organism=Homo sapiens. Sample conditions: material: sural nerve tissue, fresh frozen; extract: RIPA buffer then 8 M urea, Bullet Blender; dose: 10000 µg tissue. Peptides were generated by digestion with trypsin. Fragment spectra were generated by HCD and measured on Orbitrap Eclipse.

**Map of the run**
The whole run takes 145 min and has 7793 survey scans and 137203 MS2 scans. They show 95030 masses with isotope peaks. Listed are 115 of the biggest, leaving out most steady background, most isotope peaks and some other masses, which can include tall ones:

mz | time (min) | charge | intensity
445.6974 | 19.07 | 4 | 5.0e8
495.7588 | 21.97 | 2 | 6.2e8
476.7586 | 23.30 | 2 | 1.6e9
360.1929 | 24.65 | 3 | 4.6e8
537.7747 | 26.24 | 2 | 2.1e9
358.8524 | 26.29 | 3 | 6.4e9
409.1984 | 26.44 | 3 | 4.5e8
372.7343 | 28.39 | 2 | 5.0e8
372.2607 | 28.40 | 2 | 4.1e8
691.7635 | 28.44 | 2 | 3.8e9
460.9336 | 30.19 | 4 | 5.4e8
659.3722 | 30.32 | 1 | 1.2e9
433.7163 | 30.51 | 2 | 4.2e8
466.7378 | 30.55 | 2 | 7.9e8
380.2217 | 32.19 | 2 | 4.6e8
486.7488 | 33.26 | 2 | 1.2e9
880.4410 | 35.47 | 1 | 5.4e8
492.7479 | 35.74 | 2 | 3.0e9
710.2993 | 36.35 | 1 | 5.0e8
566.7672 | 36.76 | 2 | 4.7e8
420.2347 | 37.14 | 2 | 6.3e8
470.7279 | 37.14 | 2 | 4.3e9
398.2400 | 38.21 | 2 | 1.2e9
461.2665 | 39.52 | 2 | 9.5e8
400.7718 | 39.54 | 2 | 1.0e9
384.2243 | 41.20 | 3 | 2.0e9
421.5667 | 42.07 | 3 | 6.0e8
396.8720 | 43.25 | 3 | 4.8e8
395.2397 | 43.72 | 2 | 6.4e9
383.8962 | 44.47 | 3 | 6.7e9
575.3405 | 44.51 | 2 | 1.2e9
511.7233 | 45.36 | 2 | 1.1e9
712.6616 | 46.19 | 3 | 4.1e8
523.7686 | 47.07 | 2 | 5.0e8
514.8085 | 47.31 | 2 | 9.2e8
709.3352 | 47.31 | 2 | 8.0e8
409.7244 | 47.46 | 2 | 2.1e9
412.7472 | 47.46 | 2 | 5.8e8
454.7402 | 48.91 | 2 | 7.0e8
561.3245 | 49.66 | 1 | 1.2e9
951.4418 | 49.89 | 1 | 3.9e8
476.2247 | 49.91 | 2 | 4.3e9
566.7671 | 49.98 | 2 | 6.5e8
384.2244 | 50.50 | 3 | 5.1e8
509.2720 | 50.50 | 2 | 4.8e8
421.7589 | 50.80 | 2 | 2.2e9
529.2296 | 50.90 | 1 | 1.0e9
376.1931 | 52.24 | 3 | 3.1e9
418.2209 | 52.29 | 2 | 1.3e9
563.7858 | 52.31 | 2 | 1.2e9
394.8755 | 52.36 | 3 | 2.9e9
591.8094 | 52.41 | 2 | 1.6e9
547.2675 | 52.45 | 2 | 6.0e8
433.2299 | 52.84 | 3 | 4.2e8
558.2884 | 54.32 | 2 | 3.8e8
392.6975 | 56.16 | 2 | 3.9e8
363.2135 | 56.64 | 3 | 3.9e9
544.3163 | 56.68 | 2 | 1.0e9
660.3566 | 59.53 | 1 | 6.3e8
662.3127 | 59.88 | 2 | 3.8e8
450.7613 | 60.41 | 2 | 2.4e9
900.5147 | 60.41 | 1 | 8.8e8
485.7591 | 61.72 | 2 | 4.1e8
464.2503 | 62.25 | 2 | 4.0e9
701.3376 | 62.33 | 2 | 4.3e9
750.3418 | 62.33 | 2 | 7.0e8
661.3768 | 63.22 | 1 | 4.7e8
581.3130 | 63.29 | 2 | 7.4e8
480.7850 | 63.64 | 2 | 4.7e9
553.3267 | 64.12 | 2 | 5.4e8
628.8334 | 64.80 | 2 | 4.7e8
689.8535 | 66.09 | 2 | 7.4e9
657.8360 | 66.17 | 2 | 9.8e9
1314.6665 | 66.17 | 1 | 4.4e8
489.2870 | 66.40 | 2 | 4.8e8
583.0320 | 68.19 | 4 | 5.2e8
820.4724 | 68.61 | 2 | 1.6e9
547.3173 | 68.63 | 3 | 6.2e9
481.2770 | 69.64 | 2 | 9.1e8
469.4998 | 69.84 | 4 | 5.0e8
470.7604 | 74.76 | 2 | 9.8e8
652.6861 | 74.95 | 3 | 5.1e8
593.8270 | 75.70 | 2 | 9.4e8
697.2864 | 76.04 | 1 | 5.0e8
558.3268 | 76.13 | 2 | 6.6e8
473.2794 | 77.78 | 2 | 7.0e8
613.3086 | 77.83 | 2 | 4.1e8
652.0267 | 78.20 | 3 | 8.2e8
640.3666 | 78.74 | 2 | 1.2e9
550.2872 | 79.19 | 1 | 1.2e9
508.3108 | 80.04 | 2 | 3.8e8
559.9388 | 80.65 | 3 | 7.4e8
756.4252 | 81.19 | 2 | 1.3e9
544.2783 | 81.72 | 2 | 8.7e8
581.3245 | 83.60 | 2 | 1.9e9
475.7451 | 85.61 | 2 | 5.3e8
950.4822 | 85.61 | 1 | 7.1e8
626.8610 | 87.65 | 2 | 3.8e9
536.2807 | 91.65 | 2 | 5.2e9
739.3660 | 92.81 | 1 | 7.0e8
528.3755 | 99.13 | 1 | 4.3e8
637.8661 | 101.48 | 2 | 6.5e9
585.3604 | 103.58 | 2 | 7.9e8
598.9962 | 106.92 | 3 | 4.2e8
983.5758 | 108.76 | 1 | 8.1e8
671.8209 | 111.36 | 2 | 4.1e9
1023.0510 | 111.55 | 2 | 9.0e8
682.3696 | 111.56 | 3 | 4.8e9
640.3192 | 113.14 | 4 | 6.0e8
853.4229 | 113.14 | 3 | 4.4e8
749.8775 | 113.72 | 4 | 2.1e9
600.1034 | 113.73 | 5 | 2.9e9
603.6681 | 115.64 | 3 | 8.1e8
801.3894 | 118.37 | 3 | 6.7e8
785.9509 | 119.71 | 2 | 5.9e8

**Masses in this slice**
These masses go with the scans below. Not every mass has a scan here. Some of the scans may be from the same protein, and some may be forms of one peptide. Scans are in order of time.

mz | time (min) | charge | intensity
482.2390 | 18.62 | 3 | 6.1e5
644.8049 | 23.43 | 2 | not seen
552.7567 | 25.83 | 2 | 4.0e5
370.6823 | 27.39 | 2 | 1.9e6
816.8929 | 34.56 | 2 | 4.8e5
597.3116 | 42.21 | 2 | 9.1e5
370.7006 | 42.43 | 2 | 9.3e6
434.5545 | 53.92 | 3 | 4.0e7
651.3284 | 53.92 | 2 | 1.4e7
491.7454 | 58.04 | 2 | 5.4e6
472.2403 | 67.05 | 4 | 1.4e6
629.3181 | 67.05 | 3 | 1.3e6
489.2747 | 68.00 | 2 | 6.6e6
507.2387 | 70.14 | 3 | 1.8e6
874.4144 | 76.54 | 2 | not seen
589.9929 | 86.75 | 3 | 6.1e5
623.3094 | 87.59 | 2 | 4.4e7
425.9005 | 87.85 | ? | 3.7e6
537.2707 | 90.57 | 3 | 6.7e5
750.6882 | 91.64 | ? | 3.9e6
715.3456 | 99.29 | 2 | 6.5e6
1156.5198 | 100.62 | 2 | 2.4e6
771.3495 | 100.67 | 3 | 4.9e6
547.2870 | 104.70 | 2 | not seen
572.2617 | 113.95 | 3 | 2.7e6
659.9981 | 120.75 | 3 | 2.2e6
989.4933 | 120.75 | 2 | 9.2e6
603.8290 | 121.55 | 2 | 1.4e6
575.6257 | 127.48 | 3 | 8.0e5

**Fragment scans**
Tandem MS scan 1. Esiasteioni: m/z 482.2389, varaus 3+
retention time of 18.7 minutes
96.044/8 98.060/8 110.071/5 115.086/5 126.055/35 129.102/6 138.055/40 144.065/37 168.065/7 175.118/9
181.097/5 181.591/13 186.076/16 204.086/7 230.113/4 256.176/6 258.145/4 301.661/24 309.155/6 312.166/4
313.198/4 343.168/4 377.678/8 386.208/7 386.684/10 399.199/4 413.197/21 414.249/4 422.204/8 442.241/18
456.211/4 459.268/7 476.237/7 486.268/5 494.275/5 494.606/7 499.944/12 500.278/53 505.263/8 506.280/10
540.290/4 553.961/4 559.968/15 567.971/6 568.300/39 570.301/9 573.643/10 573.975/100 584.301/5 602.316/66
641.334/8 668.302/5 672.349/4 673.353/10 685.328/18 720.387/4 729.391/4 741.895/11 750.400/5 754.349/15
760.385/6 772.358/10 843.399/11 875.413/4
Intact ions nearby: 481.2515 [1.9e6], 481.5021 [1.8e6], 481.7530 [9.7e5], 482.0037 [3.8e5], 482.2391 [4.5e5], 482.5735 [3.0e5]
Peptide matches:
1) RVGEQDSAPTQEK (confident)
From: Sorbin and SH3 domain-containing protein 1 (SORBS1, Q9BX66)
Peak annotations: {"129.102": "y1-H2O", "256.176": "b2", "258.145": "y2-H2O", "301.661": "y5++", "313.198": "b3", "343.168": "b6++", "377.678": "b7-H2O++", "386.208": "y3-H2O", "386.684": "b7++", "413.197": "b8-H2O++", "414.249": "a4", "422.204": "b8++", "442.241": "b4", "456.211": "int. PTQE", "476.237": "p-H2O+++", "505.263": "y4", "570.301": "b5", "584.301": "y5-H2O", "602.316": "y5", "668.302": "b6-NH3", "673.353": "y6", "685.328": "b6", "754.349": "b7-H2O", "760.385": "y7", "772.358": "b7", "843.399": "b8", "875.413": "y8"}

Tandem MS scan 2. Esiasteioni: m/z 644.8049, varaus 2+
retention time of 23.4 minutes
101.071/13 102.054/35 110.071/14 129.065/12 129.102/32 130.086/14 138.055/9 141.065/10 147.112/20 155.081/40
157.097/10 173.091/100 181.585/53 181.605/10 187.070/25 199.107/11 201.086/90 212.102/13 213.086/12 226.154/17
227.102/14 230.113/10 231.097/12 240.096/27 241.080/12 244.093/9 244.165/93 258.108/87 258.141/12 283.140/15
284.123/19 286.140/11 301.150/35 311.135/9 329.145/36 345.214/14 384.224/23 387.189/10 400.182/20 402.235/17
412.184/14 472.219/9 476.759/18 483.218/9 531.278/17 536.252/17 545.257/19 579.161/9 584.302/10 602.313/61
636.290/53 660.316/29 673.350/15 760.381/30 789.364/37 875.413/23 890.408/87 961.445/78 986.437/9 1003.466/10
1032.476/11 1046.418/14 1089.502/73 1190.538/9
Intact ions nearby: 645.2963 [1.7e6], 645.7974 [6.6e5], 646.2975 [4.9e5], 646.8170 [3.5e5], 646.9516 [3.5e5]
Compared with scan 1, this peptide measures about 156.10 Da lighter. Shared peaks include scan 1's y5, y6, y7 and y8. Shifted by that mass: that scan's b3 to 157.097 (b2 here), b4 to 286.140 (b3 here).
Peptide matches:
1) VGEQDSAPTQEK (confident)
From: Sorbin and SH3 domain-containing protein 1 (SORBS1, Q9BX66)
Peak annotations: {"101.071": "Q immonium", "102.054": "E immonium", "129.102": "a2", "130.086": "y1-NH3", "147.112": "y1", "157.097": "b2", "258.141": "a3", "286.140": "b3", "387.189": "y3-NH3", "584.302": "y5-H2O", "602.313": "y5", "636.290": "p-NH3++", "673.350": "y6", "760.381": "y7", "875.413": "y8", "986.437": "y9-NH3", "1003.466": "y9"}

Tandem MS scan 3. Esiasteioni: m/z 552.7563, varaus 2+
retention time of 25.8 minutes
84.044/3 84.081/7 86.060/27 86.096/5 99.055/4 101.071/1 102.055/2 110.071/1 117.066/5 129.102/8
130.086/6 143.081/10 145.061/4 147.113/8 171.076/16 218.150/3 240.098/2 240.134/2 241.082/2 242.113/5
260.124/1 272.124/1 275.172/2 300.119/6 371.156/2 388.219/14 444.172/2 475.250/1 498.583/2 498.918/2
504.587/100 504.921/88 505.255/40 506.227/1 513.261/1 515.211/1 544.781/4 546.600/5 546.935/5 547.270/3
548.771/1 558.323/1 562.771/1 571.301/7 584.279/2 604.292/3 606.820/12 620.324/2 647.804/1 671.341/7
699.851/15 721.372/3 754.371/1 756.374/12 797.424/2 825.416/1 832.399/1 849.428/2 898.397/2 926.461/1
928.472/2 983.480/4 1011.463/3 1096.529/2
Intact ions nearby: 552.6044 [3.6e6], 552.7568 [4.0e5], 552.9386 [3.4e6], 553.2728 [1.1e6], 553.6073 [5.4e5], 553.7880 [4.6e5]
Peptide matches:
1) EEEIEAQEK (probable)
From: DnaJ homolog subfamily C member 8 (DNAJC8, O75937)
Peak annotations: {"84.044": "E-H2O immonium", "84.081": "K-NH3 immonium", "86.096": "L/I immonium", "101.071": "Q immonium", "102.055": "a1", "129.102": "y1-H2O", "130.086": "y1-NH3", "147.113": "y1", "241.082": "b2-H2O", "475.250": "y4", "604.292": "y5"}

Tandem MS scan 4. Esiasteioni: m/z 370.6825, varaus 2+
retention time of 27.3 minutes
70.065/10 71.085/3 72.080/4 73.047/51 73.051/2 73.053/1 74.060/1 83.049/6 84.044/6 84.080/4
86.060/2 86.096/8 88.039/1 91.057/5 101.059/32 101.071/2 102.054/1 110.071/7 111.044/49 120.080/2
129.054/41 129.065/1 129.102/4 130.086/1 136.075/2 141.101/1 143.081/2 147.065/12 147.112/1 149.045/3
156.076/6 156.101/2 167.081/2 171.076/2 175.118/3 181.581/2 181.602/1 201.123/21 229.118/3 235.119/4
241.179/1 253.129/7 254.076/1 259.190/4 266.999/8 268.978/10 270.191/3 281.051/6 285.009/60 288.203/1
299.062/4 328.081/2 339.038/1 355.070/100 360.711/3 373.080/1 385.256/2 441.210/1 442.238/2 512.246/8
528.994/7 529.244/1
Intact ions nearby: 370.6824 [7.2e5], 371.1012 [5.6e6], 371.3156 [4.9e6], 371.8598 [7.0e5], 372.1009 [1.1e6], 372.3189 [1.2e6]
Peptide matches:
1) DIASTPH (unlikely)
From: Collagen alpha-2(VI) chain (COL6A2, P12110), if the peptide is right
Peak annotations: {"70.065": "P immonium", "74.060": "T immonium", "86.096": "L/I immonium", "88.039": "a1", "110.071": "H immonium", "156.076": "y1", "201.123": "a2", "229.118": "b2", "235.119": "y2-H2O", "253.129": "y2", "441.210": "y4", "512.246": "y5"}

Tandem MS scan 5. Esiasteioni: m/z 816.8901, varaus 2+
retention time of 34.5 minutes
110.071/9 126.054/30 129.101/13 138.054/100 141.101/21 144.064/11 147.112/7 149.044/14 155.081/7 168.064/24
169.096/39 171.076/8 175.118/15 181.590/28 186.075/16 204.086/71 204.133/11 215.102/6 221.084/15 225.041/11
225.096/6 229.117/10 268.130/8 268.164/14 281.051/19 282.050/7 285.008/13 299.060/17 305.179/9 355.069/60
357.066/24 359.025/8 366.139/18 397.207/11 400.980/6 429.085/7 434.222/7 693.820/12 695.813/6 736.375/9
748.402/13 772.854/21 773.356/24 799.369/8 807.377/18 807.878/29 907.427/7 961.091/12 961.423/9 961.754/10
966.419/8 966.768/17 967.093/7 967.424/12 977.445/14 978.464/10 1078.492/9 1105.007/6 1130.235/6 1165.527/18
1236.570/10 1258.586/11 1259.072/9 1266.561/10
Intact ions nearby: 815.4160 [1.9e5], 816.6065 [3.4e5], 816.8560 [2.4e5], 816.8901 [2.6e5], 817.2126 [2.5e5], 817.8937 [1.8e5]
Peptide matches:
1) PAVEASTGGEATQETGK (confident)
From: 182 kDa tankyrase-1-binding protein (TNKS1BP1, Q9C0C2)
Peak annotations: {"129.101": "y1-H2O", "141.101": "a2", "147.112": "y1", "169.096": "b2", "204.133": "y2", "268.164": "b3", "305.179": "y3", "397.207": "b4", "434.222": "y4", "807.878": "p-H2O++", "977.445": "y10", "1078.492": "y11", "1165.527": "y12", "1236.570": "y13"}

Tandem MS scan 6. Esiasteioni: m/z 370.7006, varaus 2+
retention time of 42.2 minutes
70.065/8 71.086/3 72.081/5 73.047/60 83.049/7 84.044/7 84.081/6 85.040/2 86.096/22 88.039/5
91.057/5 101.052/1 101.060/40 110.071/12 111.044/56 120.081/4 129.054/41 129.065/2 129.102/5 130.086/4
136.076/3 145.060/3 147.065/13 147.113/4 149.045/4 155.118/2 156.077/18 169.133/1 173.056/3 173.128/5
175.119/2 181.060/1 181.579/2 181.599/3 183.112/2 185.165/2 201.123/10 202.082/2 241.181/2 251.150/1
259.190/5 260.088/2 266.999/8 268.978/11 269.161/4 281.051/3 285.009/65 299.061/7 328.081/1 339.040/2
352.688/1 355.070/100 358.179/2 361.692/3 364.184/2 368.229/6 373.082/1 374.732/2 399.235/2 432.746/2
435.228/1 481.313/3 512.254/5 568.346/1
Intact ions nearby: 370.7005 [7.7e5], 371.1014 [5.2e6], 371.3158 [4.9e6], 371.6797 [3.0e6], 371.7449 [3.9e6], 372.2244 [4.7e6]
Peptide matches:
1) DGSIVIH (possible)
From: Myelin protein P0 (MPZ, P25189), if the peptide is right
Peak annotations: {"72.081": "V immonium", "86.096": "L/I immonium", "88.039": "a1", "110.071": "H immonium", "145.060": "a2", "156.077": "y1", "173.056": "b2", "251.150": "y2-H2O", "260.088": "b3", "269.161": "y2", "361.692": "p-H2O++", "368.229": "y3", "481.313": "y4", "568.346": "y5"}

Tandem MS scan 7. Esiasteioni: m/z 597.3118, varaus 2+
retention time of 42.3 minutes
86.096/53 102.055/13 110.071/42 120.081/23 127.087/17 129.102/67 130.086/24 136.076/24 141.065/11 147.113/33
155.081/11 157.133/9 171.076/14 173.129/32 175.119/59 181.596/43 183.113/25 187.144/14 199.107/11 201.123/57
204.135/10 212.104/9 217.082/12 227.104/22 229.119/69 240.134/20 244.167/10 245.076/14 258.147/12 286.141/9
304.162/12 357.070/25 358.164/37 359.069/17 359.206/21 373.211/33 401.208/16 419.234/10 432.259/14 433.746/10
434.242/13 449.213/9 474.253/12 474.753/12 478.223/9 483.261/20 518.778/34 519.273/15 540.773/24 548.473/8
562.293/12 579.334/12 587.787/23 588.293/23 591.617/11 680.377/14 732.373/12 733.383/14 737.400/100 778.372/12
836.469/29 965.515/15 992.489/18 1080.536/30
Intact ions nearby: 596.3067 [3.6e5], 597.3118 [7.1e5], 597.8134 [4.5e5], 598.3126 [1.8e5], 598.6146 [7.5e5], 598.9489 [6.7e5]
Peptide matches:
1) IDEVGTFKER (confident)
From: Myelin protein P0 (MPZ, P25189)
Peak annotations: {"86.096": "L/I immonium", "102.055": "E immonium", "120.081": "F immonium", "175.119": "y1", "201.123": "a2", "217.082": "int. DE-CO", "229.119": "b2", "240.134": "int. KE-H2O", "245.076": "int. DE", "258.147": "int. KE", "286.141": "int. EVG", "304.162": "y2", "358.164": "b3", "432.259": "y3", "434.242": "int. GTFK", "474.253": "y8-H2O++", "474.753": "y8-NH3++", "483.261": "y8++", "540.773": "y9++", "562.293": "y4-NH3", "579.334": "y4", "680.377": "y5", "737.400": "y6", "836.469": "y7", "965.515": "y8", "1080.536": "y9"}

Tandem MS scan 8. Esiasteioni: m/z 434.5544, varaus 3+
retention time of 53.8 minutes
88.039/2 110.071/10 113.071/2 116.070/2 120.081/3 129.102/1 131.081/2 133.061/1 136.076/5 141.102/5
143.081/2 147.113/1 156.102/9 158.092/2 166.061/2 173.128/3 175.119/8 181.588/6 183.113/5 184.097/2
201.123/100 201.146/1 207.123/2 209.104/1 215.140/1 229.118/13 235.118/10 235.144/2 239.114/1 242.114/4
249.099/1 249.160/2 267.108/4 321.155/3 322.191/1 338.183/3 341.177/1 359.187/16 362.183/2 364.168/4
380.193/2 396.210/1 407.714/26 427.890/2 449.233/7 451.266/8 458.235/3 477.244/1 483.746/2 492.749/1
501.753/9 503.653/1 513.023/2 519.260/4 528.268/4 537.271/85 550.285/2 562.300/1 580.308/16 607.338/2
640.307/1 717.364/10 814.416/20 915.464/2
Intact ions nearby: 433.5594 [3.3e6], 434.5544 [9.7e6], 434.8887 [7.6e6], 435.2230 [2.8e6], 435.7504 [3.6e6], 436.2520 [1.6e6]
Peptide matches:
1) DIASTPHELYR (confident)
From: Collagen alpha-2(VI) chain (COL6A2, P12110)
Peak annotations: {"88.039": "a1", "110.071": "H immonium", "136.076": "Y immonium", "158.092": "y1-NH3", "175.119": "y1", "201.123": "a2", "207.123": "int. PH-CO", "229.118": "b2", "235.118": "int. PH", "239.114": "int. HE-CO", "249.099": "int. HE-H2O", "267.108": "int. HE", "321.155": "y2-NH3", "338.183": "y2", "359.187": "y5++", "362.183": "int. HEL-H2O", "380.193": "int. HEL", "396.210": "y10+++", "407.714": "y6++", "449.233": "y7-H2O++", "451.266": "y3", "458.235": "y7++", "477.244": "int. PHEL", "492.749": "y8-H2O++", "501.753": "y8++", "528.268": "y9-H2O++", "537.271": "y9++", "562.300": "y4-H2O", "580.308": "y4", "640.307": "int. PHELY", "717.364": "y5", "814.416": "y6", "915.464": "y7"}

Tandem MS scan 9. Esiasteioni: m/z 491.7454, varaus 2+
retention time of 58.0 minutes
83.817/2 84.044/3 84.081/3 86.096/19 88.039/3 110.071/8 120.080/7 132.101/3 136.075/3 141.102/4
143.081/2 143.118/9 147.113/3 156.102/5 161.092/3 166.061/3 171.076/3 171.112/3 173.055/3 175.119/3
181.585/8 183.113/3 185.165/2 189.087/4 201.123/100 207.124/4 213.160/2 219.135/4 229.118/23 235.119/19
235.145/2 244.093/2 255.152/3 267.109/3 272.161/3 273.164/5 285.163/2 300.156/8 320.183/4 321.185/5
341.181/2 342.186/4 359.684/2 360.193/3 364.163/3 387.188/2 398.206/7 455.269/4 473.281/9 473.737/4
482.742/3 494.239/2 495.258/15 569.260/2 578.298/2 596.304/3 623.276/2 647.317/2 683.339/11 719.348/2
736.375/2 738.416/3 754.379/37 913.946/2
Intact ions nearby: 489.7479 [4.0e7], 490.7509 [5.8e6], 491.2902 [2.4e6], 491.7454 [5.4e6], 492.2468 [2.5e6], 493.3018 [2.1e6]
Compared with scan 8, the neutral mass is about 319.17 Da lighter. Shared peaks include that scan's b2. Shifted by that mass: scan 8's y3 to 132.101 (y1 here), y5 to 398.206 (y3 here), y6 to 495.258 (y4 here), y7 to 596.304 (y5 here).
Peptide matches:
1) DIASTPHEL (confident)
From: Collagen alpha-2(VI) chain (COL6A2, P12110)
Peak annotations: {"84.044": "E-H2O immonium", "86.096": "L/I immonium", "88.039": "a1", "110.071": "H immonium", "132.101": "y1", "161.092": "int. ST-CO", "171.076": "int. ST-H2O", "189.087": "int. ST", "201.123": "a2", "207.124": "int. PH-CO", "229.118": "b2", "235.119": "int. PH", "267.109": "int. HE", "272.161": "a3", "300.156": "b3", "364.163": "int. PHE", "387.188": "b4", "398.206": "y3", "482.742": "p-H2O++", "495.258": "y4", "578.298": "y5-H2O", "596.304": "y5", "683.339": "y6", "736.375": "y7-H2O", "754.379": "y7"}

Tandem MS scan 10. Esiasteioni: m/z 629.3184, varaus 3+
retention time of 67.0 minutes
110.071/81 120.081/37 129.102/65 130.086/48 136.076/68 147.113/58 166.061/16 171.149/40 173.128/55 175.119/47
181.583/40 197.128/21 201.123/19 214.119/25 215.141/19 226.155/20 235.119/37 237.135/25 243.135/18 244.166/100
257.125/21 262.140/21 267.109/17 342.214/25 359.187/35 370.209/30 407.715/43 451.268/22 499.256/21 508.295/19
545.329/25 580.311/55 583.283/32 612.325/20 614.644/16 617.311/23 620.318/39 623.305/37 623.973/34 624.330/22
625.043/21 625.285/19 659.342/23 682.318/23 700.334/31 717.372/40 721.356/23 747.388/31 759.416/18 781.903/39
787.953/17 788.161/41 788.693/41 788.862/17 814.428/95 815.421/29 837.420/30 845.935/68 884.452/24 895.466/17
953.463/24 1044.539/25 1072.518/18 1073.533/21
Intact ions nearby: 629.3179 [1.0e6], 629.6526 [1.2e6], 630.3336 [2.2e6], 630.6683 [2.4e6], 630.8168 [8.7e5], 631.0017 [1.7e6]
Against scan 8, the neutral mass is about 584.29 Da heavier. Recurring here: scan 8's y1, y3, y4, y5, y5++, y6 and y6++.
Peptide matches:
1) EQ(deam)GLRDIASTPHELYR (probable)
From: Collagen alpha-2(VI) chain (COL6A2, P12110)
Peak annotations: {"110.071": "H immonium", "136.076": "Y immonium", "175.119": "y1", "359.187": "y5++", "407.715": "y6++", "451.268": "y3", "580.311": "y4", "623.305": "p-H2O+++", "682.318": "b6-H2O", "700.334": "b6", "717.372": "y5", "814.428": "y6", "884.452": "b8", "953.463": "b9-H2O", "1044.539": "a10", "1072.518": "b10", "1073.533": "y9"}

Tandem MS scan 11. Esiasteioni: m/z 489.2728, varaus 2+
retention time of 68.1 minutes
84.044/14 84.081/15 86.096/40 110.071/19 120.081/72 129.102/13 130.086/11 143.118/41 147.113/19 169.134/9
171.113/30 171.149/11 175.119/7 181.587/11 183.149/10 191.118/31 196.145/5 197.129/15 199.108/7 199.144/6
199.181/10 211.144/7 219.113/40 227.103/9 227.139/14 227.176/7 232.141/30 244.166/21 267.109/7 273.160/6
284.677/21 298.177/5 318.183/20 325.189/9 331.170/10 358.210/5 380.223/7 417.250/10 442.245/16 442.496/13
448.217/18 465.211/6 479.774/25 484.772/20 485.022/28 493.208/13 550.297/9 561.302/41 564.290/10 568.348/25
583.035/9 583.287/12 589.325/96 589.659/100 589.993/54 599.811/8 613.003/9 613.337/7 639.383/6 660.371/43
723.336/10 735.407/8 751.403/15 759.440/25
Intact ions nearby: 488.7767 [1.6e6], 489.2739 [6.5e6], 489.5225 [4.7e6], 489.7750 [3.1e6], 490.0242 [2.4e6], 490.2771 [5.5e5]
Peptide matches:
1) FAVVITDGR (confident)
From: Collagen alpha-2(VI) chain (COL6A2, P12110)
Peak annotations: {"86.096": "L/I immonium", "120.081": "F immonium", "175.119": "y1", "191.118": "a2", "219.113": "b2", "232.141": "y2", "318.183": "b3", "380.223": "y7++", "417.250": "b4", "448.217": "y4", "561.302": "y5", "660.371": "y6", "759.440": "y7"}

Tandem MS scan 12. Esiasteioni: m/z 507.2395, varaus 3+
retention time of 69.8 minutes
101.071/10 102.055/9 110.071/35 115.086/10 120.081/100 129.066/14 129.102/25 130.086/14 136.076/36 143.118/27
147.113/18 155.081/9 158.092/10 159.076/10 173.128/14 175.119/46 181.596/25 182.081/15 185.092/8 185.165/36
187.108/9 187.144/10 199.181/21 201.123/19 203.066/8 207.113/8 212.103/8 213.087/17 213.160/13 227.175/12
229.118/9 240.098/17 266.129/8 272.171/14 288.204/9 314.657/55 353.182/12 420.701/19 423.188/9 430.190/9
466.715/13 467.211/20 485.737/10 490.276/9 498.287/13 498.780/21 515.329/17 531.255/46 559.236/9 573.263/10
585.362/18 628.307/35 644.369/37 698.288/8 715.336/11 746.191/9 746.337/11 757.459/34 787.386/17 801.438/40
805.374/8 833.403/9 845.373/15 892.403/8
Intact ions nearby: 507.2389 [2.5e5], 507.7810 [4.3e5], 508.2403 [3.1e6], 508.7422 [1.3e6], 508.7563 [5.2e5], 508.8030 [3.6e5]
Peptide matches:
1) SDQVEVFSPPGSDR (confident)
From: Collagen alpha-2(VI) chain (COL6A2, P12110)
Peak annotations: {"101.071": "Q immonium", "102.055": "E immonium", "120.081": "F immonium", "158.092": "y1-NH3", "175.119": "y1", "203.066": "b2", "266.129": "y5++", "314.657": "y6++", "423.188": "y8-NH3++", "430.190": "b4", "531.255": "y5", "559.236": "b5", "628.307": "y6", "715.336": "y7", "805.374": "b7", "845.373": "y8-NH3", "892.403": "b8"}

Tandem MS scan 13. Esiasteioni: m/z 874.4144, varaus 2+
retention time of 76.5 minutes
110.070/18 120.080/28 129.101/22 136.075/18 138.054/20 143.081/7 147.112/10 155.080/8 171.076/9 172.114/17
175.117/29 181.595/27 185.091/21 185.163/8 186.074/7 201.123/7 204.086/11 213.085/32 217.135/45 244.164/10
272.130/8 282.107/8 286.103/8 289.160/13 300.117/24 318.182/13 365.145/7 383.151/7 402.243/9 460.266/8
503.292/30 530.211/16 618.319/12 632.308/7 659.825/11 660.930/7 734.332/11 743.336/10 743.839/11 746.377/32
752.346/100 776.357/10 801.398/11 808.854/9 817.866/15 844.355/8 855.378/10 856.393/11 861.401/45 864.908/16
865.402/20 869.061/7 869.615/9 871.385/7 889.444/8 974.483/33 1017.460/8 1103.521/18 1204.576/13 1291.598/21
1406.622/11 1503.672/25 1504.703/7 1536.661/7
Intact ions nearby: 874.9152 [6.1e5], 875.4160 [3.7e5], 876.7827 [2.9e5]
Peptide matches:
1) MLPDSTEIDQDTINR (confident)
From: Collagen alpha-2(VI) chain (COL6A2, P12110)
Peak annotations: {"175.117": "y1", "185.091": "int. PD-CO", "213.085": "int. PD", "217.135": "a2", "272.130": "y2-NH3", "282.107": "int. PDS-H2O", "289.160": "y2", "300.117": "int. PDS", "402.243": "y3", "503.292": "y4", "618.319": "y5", "743.336": "y13-H2O++", "743.839": "y13-NH3++", "746.377": "y6", "752.346": "y13++", "861.401": "y7", "865.402": "p-H2O++", "974.483": "y8", "1103.521": "y9", "1204.576": "y10", "1291.598": "y11", "1406.622": "y12", "1503.672": "y13"}

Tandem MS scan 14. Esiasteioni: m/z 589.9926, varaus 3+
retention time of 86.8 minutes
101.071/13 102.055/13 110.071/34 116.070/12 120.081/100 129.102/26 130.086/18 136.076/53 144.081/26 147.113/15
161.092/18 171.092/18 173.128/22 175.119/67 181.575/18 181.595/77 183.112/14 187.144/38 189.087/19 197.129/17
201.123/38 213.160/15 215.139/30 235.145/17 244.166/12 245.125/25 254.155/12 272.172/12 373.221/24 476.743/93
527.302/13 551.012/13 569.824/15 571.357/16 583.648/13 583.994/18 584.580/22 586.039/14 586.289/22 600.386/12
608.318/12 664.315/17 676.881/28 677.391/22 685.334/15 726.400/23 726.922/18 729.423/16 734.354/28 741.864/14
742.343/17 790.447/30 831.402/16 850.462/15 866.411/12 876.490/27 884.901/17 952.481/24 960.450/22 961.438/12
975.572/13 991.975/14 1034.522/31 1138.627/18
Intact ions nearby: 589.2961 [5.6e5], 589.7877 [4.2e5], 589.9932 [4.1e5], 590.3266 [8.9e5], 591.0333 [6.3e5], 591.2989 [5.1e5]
Peptide matches:
1) TSQVTLYVFEKVPTR (confident)
From: Myelin protein P0 (MPZ, P25189)
Peak annotations: {"101.071": "Q immonium", "102.055": "E immonium", "120.081": "F immonium", "136.076": "Y immonium", "161.092": "a2", "175.119": "y1", "189.087": "b2", "373.221": "y3", "527.302": "y13+++", "569.824": "y9++", "583.994": "p-H2O+++", "600.386": "y5", "676.881": "y11++", "729.423": "y6", "790.447": "y13++", "876.490": "y7", "975.572": "y8", "1138.627": "y9"}

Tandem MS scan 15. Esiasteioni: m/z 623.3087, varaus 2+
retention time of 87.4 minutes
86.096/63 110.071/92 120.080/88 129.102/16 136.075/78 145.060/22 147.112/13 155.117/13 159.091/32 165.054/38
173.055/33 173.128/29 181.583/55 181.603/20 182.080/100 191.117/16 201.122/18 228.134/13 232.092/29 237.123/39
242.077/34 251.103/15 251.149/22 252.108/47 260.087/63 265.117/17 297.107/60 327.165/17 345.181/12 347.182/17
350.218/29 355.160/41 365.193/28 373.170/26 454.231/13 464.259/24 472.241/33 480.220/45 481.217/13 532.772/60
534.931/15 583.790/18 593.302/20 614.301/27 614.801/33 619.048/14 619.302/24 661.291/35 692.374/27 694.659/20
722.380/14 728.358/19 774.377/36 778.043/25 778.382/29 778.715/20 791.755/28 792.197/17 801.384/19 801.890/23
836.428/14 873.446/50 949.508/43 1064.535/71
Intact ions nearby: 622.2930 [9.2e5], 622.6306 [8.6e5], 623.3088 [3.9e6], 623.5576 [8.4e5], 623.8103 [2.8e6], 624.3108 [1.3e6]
Peptide matches:
1) DGSIVIHNLDY (confident)
From: Myelin protein P0 (MPZ, P25189)
Peak annotations: {"86.096": "L/I immonium", "110.071": "H immonium", "136.075": "Y immonium", "145.060": "a2", "173.055": "b2", "173.128": "int. SI-CO", "182.080": "y1", "201.122": "int. SI", "228.134": "int. NL", "232.092": "a3", "242.077": "b3-H2O", "251.149": "int. IH", "252.108": "int. HN", "260.087": "b3", "297.107": "y2", "350.218": "int. VIH", "355.160": "b4-H2O", "365.193": "int. IHN", "373.170": "b4", "454.231": "b5-H2O", "464.259": "int. VIHN", "472.241": "b5", "480.220": "int. HNLD", "532.772": "b10++", "614.301": "p-H2O++", "614.801": "p-NH3++", "661.291": "y5", "722.380": "b7", "774.377": "y6", "836.428": "b8", "873.446": "y7", "949.508": "b9", "1064.535": "b10"}

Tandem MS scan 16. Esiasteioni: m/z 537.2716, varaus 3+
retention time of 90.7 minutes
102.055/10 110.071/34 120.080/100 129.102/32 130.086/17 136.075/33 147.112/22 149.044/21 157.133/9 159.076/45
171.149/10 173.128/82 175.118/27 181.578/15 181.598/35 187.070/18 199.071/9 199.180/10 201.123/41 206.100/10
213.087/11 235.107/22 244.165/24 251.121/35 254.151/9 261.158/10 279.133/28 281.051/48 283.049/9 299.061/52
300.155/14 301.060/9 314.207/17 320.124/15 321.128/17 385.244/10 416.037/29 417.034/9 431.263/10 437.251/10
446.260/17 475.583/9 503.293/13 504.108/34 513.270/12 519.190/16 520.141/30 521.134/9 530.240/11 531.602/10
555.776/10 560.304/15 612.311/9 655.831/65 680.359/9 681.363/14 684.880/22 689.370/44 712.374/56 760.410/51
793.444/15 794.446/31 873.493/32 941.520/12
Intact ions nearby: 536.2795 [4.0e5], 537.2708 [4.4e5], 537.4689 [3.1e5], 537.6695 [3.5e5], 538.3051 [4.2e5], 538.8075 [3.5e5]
Peptide matches:
1) DAISIFHYAKGQPY (likely)
From: Myelin protein P0 (MPZ, P25189), if the peptide is right
Peak annotations: {"110.071": "H immonium", "120.080": "F immonium", "136.075": "Y immonium", "159.076": "a2", "187.070": "b2", "279.133": "y2", "300.155": "b3", "314.207": "int. ISI", "385.244": "int. AISI", "531.602": "p-NH3+++", "555.776": "y9++", "612.311": "y10++", "655.831": "y11++", "712.374": "y12++"}

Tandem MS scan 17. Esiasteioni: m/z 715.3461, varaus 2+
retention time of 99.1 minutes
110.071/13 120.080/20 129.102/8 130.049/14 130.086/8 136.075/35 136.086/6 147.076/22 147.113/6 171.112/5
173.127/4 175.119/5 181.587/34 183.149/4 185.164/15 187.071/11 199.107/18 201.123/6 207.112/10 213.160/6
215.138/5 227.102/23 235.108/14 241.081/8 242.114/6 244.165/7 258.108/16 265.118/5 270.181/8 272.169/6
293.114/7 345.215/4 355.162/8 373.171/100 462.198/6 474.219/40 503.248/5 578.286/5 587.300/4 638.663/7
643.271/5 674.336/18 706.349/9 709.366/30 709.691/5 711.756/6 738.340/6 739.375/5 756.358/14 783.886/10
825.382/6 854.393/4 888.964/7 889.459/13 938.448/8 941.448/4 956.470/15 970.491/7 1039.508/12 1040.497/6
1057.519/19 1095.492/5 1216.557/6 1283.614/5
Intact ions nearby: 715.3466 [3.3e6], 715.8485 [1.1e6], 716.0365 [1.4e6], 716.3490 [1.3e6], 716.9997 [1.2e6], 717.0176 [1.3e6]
Peptide matches:
1) YAASSYLSLTPEQ (confident)
From: Immunoglobulin lambda-1 light chain (P0DOX8) (or a close relative)
Peak annotations: {"130.049": "y1-NH3", "136.075": "Y immonium", "147.076": "y1", "171.112": "int. TP-CO", "173.127": "int. LS-CO", "199.107": "int. TP", "201.123": "int. LS", "207.112": "a2", "215.138": "int. LT", "227.102": "int. PE", "235.108": "b2", "258.108": "y2-H2O", "355.162": "y3-H2O", "373.171": "y3", "462.198": "b5-H2O", "474.219": "y4", "587.300": "y5", "643.271": "b6", "674.336": "y6", "738.340": "b7-H2O", "756.358": "b7", "825.382": "b8-H2O", "956.470": "b9", "1039.508": "b10-H2O", "1057.519": "b10", "1283.614": "b12"}

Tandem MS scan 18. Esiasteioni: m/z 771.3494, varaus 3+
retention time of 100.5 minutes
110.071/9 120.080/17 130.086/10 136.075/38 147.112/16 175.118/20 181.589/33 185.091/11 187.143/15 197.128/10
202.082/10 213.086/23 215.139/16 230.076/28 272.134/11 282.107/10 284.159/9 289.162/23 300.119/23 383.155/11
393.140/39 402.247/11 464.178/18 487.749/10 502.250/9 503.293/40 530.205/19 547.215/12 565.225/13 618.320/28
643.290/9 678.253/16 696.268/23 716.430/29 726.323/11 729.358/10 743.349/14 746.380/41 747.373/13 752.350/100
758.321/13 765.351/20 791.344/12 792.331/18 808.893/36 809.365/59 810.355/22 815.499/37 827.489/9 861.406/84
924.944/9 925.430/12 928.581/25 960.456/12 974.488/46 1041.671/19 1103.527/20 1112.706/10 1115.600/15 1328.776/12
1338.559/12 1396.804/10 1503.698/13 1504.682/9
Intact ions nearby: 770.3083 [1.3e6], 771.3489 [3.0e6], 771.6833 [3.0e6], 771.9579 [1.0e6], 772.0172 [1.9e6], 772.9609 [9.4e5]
Compared with scan 13, the neutral mass is about 564.21 Da heavier. Recurring here: scan 13's y4, y5, y6, y7, y8, y9, y13 and y13++.
Peptide matches:
1) NDYATMLPDSTEIDQDTINR (confident)
From: Collagen alpha-2(VI) chain (COL6A2, P12110)
Peak annotations: {"136.075": "Y immonium", "175.118": "y1", "185.091": "int. PD-CO", "202.082": "a2", "213.086": "int. PD", "230.076": "b2", "272.134": "y2-NH3", "282.107": "int. PDS-H2O", "289.162": "y2", "300.119": "int. PDS", "393.140": "b3", "402.247": "y3", "464.178": "b4", "487.749": "y8++", "503.293": "y4", "547.215": "b5-H2O", "565.225": "b5", "618.320": "y5", "643.290": "int. PDSTEI", "678.253": "b6-H2O", "696.268": "b6", "729.358": "y6-NH3", "743.349": "y13-H2O++", "746.380": "y6", "752.350": "y13++", "765.351": "p-H2O+++", "791.344": "b7-H2O", "792.331": "b7-NH3", "808.893": "y14++", "861.406": "y7", "924.944": "y16++", "960.456": "y17++", "974.488": "y8", "1103.527": "y9", "1338.559": "b12", "1503.698": "y13"}
Likely also present: ITSEALLVTQQLVK, charge 2, m/z 771.96; its peaks: y1 147.112, b2 215.139, b5 502.250, y6 716.430, y7 815.499, b8 827.489, y8 928.581, y9 1041.671, y10 1112.706, y12 1328.776, b13 1396.804

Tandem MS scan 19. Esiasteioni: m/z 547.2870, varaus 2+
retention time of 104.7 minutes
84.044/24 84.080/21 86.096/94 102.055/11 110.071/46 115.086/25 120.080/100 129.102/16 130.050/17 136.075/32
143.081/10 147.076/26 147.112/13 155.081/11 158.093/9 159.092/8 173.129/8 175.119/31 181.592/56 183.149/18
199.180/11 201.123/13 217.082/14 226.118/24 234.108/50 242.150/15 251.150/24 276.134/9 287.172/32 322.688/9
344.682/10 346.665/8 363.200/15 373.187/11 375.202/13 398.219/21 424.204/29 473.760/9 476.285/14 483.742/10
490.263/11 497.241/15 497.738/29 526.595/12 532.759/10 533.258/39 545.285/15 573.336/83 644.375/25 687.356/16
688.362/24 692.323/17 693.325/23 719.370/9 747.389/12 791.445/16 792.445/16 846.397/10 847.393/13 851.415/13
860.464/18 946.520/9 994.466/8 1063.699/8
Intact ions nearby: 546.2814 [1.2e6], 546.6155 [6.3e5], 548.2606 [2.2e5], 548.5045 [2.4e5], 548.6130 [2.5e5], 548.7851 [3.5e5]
Peptide matches:
1) QFVPQFISQ (likely)
From: Collagen alpha-2(VI) chain (COL6A2, P12110), if the peptide is right
Peak annotations: {"84.044": "Q-NH3 immonium", "86.096": "L/I immonium", "120.080": "F immonium", "130.050": "y1-NH3", "147.076": "y1", "217.082": "y2-NH3", "234.108": "y2", "276.134": "b2", "373.187": "int. PQF", "375.202": "b3", "719.370": "y6", "860.464": "b7"}

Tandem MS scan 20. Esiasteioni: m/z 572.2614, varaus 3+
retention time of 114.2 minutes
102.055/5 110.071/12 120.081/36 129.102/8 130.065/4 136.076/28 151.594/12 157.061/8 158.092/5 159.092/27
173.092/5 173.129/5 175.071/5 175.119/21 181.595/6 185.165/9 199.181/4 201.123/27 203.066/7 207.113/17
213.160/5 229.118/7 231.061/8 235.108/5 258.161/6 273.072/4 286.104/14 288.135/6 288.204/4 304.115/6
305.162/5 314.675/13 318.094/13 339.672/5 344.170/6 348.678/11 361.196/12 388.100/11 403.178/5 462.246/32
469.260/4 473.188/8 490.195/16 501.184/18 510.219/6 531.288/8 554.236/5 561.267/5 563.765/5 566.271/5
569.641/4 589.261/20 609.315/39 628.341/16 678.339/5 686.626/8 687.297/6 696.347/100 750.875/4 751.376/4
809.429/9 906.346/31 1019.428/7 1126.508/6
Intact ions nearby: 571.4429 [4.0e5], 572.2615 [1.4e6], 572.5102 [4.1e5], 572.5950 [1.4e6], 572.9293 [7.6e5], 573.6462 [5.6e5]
Peptide matches:
1) SSEWVSDDISFTWR (confident)
From: Myelin protein P0 (MPZ, P25189)
Peak annotations: {"102.055": "E immonium", "120.081": "F immonium", "157.061": "b2-H2O", "158.092": "y1-NH3", "159.092": "W immonium", "173.129": "int. IS-CO", "175.071": "b2", "175.119": "y1", "201.123": "int. IS", "203.066": "int. SD", "207.113": "int. SF-CO", "229.118": "int. DI", "231.061": "int. DD", "235.108": "int. SF", "286.104": "b3-H2O", "288.135": "int. TW", "304.115": "b3", "305.162": "y4++", "318.094": "int. SDD", "339.672": "y5-H2O++", "344.170": "y2-NH3", "348.678": "y5++", "361.196": "y2", "462.246": "y3", "490.195": "b4", "561.267": "a5", "563.765": "y9++", "589.261": "b5", "609.315": "y4", "678.339": "y5-H2O", "696.347": "y5", "809.429": "y6", "906.346": "b8", "1019.428": "b9", "1126.508": "y9"}

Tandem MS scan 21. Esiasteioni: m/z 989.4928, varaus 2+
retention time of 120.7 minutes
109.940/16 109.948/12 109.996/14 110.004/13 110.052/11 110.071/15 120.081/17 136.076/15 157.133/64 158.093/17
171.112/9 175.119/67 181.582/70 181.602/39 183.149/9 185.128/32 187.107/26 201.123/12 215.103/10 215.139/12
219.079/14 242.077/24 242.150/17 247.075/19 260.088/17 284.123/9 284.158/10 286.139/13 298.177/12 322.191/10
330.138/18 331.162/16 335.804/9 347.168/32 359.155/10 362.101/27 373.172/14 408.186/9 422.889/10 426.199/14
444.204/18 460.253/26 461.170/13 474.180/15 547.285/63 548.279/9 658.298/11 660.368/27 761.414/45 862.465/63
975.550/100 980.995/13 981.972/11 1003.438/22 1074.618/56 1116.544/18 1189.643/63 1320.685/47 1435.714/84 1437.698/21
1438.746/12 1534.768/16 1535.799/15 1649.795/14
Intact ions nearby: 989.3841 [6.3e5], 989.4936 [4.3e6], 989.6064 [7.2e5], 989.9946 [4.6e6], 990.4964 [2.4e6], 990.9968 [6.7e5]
Peptide matches:
1) ALGSDVDMDVLTTLSLGDR (confident)
From: Collagen alpha-2(VI) chain (COL6A2, P12110)
Peak annotations: {"157.133": "a2", "158.093": "y1-NH3", "171.112": "int. LG", "175.119": "y1", "185.128": "b2", "187.107": "int. DV-CO", "201.123": "int. LS", "215.103": "int. DV", "215.139": "int. LT", "219.079": "int. DM-CO", "242.077": "int. GSD-H2O", "242.150": "b3", "247.075": "int. DM", "260.088": "int. GSD", "286.139": "int. LGD", "330.138": "y3-NH3", "347.168": "y3", "359.155": "int. GSDV", "362.101": "int. DMD", "373.172": "int. LGSD", "426.199": "b5-H2O", "444.204": "b5", "460.253": "y4", "461.170": "int. DVDM", "547.285": "y5", "658.298": "b7", "660.368": "y6", "761.414": "y7", "862.465": "y8", "975.550": "y9", "980.995": "p-NH3++", "1003.438": "b10", "1074.618": "y10", "1189.643": "y11", "1320.685": "y12", "1435.714": "y13", "1534.768": "y14", "1649.795": "y15"}

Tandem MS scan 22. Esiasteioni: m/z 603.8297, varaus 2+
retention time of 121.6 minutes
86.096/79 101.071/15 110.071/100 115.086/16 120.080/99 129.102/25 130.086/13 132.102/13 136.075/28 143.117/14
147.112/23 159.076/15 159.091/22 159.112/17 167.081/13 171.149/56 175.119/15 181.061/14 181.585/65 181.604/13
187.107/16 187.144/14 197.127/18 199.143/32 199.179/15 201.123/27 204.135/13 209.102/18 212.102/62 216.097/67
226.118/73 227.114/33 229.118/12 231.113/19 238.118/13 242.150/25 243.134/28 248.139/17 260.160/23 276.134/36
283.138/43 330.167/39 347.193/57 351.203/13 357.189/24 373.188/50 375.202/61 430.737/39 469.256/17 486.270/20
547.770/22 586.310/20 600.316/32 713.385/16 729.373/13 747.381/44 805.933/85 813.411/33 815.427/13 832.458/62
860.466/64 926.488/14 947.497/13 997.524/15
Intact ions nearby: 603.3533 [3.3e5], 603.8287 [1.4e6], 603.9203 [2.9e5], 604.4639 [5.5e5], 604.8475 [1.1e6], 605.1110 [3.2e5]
Peptide matches:
1) QFVPQFISQL (confident)
From: Collagen alpha-2(VI) chain (COL6A2, P12110)
Peak annotations: {"86.096": "L/I immonium", "101.071": "a1", "120.080": "F immonium", "132.102": "y1", "242.150": "y2-H2O", "243.134": "y2-NH3", "248.139": "a2", "260.160": "y2", "276.134": "b2", "330.167": "y3-NH3", "347.193": "y3", "357.189": "b3-H2O", "373.188": "int. PQF", "375.202": "b3", "486.270": "int. PQFI", "600.316": "b5", "729.373": "b6-H2O", "747.381": "b6", "815.427": "y7-NH3", "832.458": "y7", "860.466": "b7", "947.497": "b8"}

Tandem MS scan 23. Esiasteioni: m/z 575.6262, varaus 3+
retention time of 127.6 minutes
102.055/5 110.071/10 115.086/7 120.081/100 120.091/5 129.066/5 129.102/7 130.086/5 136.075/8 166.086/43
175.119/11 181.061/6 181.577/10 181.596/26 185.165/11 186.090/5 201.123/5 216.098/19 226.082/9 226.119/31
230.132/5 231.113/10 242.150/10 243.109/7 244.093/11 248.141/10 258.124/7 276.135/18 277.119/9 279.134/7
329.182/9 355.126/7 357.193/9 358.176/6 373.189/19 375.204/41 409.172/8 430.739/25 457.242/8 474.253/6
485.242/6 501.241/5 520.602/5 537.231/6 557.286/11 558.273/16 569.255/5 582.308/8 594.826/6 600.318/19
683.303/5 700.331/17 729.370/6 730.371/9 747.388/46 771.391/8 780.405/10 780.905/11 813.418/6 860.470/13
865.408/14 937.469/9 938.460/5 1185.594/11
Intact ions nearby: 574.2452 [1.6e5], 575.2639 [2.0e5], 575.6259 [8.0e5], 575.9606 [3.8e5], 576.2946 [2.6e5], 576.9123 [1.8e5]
Compared with scan 22, the neutral mass is about 518.21 Da heavier. The peaks in common include scan 22's b2, b3, b5, b6 and b7. Moved by the same mass: scan 22's y3 to 865.408 (y7 here).
Peptide matches:
1) QFVPQFISQLQNEF (confident)
From: Collagen alpha-2(VI) chain (COL6A2, P12110)
Peak annotations: {"102.055": "E immonium", "120.081": "F immonium", "166.086": "y1", "201.123": "int. IS", "216.098": "int. SQ", "226.082": "int. NE-H2O", "226.119": "int. PQ", "242.150": "int. QL", "243.109": "int. QN", "244.093": "int. NE", "248.141": "a2", "258.124": "b2-H2O", "276.135": "b2", "277.119": "y2-H2O", "329.182": "int. ISQ", "357.193": "b3-H2O", "358.176": "b3-NH3", "373.189": "int. PQF", "375.204": "b3", "409.172": "y3", "457.242": "int. SQLQ", "537.231": "y4", "582.308": "b5-H2O", "600.318": "b5", "729.370": "b6-H2O", "747.388": "b6", "860.470": "b7", "865.408": "y7"}

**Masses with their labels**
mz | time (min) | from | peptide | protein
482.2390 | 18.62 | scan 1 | RVGEQDSAPTQEK | SORBS1
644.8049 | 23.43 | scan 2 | VGEQDSAPTQEK | SORBS1
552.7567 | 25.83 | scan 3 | EEEIEAQEK | DNAJC8
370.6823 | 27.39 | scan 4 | DIASTPH (only a guess) | COL6A2, if the peptide is right
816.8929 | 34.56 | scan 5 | PAVEASTGGEATQETGK | TNKS1BP1
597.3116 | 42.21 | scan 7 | IDEVGTFKER | MPZ
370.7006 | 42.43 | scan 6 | DGSIVIH (uncertain) | MPZ, if the peptide is right
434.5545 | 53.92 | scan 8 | DIASTPHELYR | COL6A2
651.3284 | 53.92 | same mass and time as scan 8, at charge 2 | DIASTPHELYR | COL6A2
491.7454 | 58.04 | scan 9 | DIASTPHEL | COL6A2
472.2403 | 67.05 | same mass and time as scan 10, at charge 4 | EQ(deam)GLRDIASTPHELYR | COL6A2
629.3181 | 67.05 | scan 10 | EQ(deam)GLRDIASTPHELYR | COL6A2
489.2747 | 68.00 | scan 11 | FAVVITDGR | COL6A2
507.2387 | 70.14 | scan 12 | SDQVEVFSPPGSDR | COL6A2
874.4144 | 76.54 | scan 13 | MLPDSTEIDQDTINR | COL6A2
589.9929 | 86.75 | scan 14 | TSQVTLYVFEKVPTR | MPZ
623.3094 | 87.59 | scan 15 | DGSIVIHNLDY | MPZ
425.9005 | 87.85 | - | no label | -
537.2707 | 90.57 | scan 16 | DAISIFHYAKGQPY (uncertain) | MPZ, if the peptide is right
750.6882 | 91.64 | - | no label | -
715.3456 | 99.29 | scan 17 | YAASSYLSLTPEQ | Immunoglobulin lambda-1 light chain (P0DOX8) (or a close relative)
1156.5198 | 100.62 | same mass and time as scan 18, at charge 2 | NDYATMLPDSTEIDQDTINR | COL6A2
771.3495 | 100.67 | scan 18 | NDYATMLPDSTEIDQDTINR | COL6A2
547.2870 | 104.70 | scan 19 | QFVPQFISQ (uncertain) | COL6A2, if the peptide is right
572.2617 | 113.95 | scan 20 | SSEWVSDDISFTWR | MPZ
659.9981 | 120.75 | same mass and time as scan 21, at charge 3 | ALGSDVDMDVLTTLSLGDR | COL6A2
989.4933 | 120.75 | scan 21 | ALGSDVDMDVLTTLSLGDR | COL6A2
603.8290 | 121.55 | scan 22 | QFVPQFISQL | COL6A2
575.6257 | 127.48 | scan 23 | QFVPQFISQLQNEF | COL6A2

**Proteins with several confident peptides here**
- Scans 1 and 2: 2 peptides of Sorbin and SH3 domain-containing protein 1 (SORBS1, Q9BX66). These scans cover residues 335-347 of its 1292 residues.
- Scans 7, 14, 15 and 20: 4 peptides of Myelin protein P0 (MPZ, P25189). These scans cover residues 54-67, 89-98, 109-119 and 139-153 of its 248 residues. Scans 6 and 16 may belong here too.
- Scans 8, 9, 10, 11, 12, 13, 18, 21, 22 and 23: 10 peptides of Collagen alpha-2(VI) chain (COL6A2, P12110). These scans cover residues 72-85, 102-115, 198-233, 726-734 and 975-993 of its 1019 residues. Scans 4 and 19 may belong here too.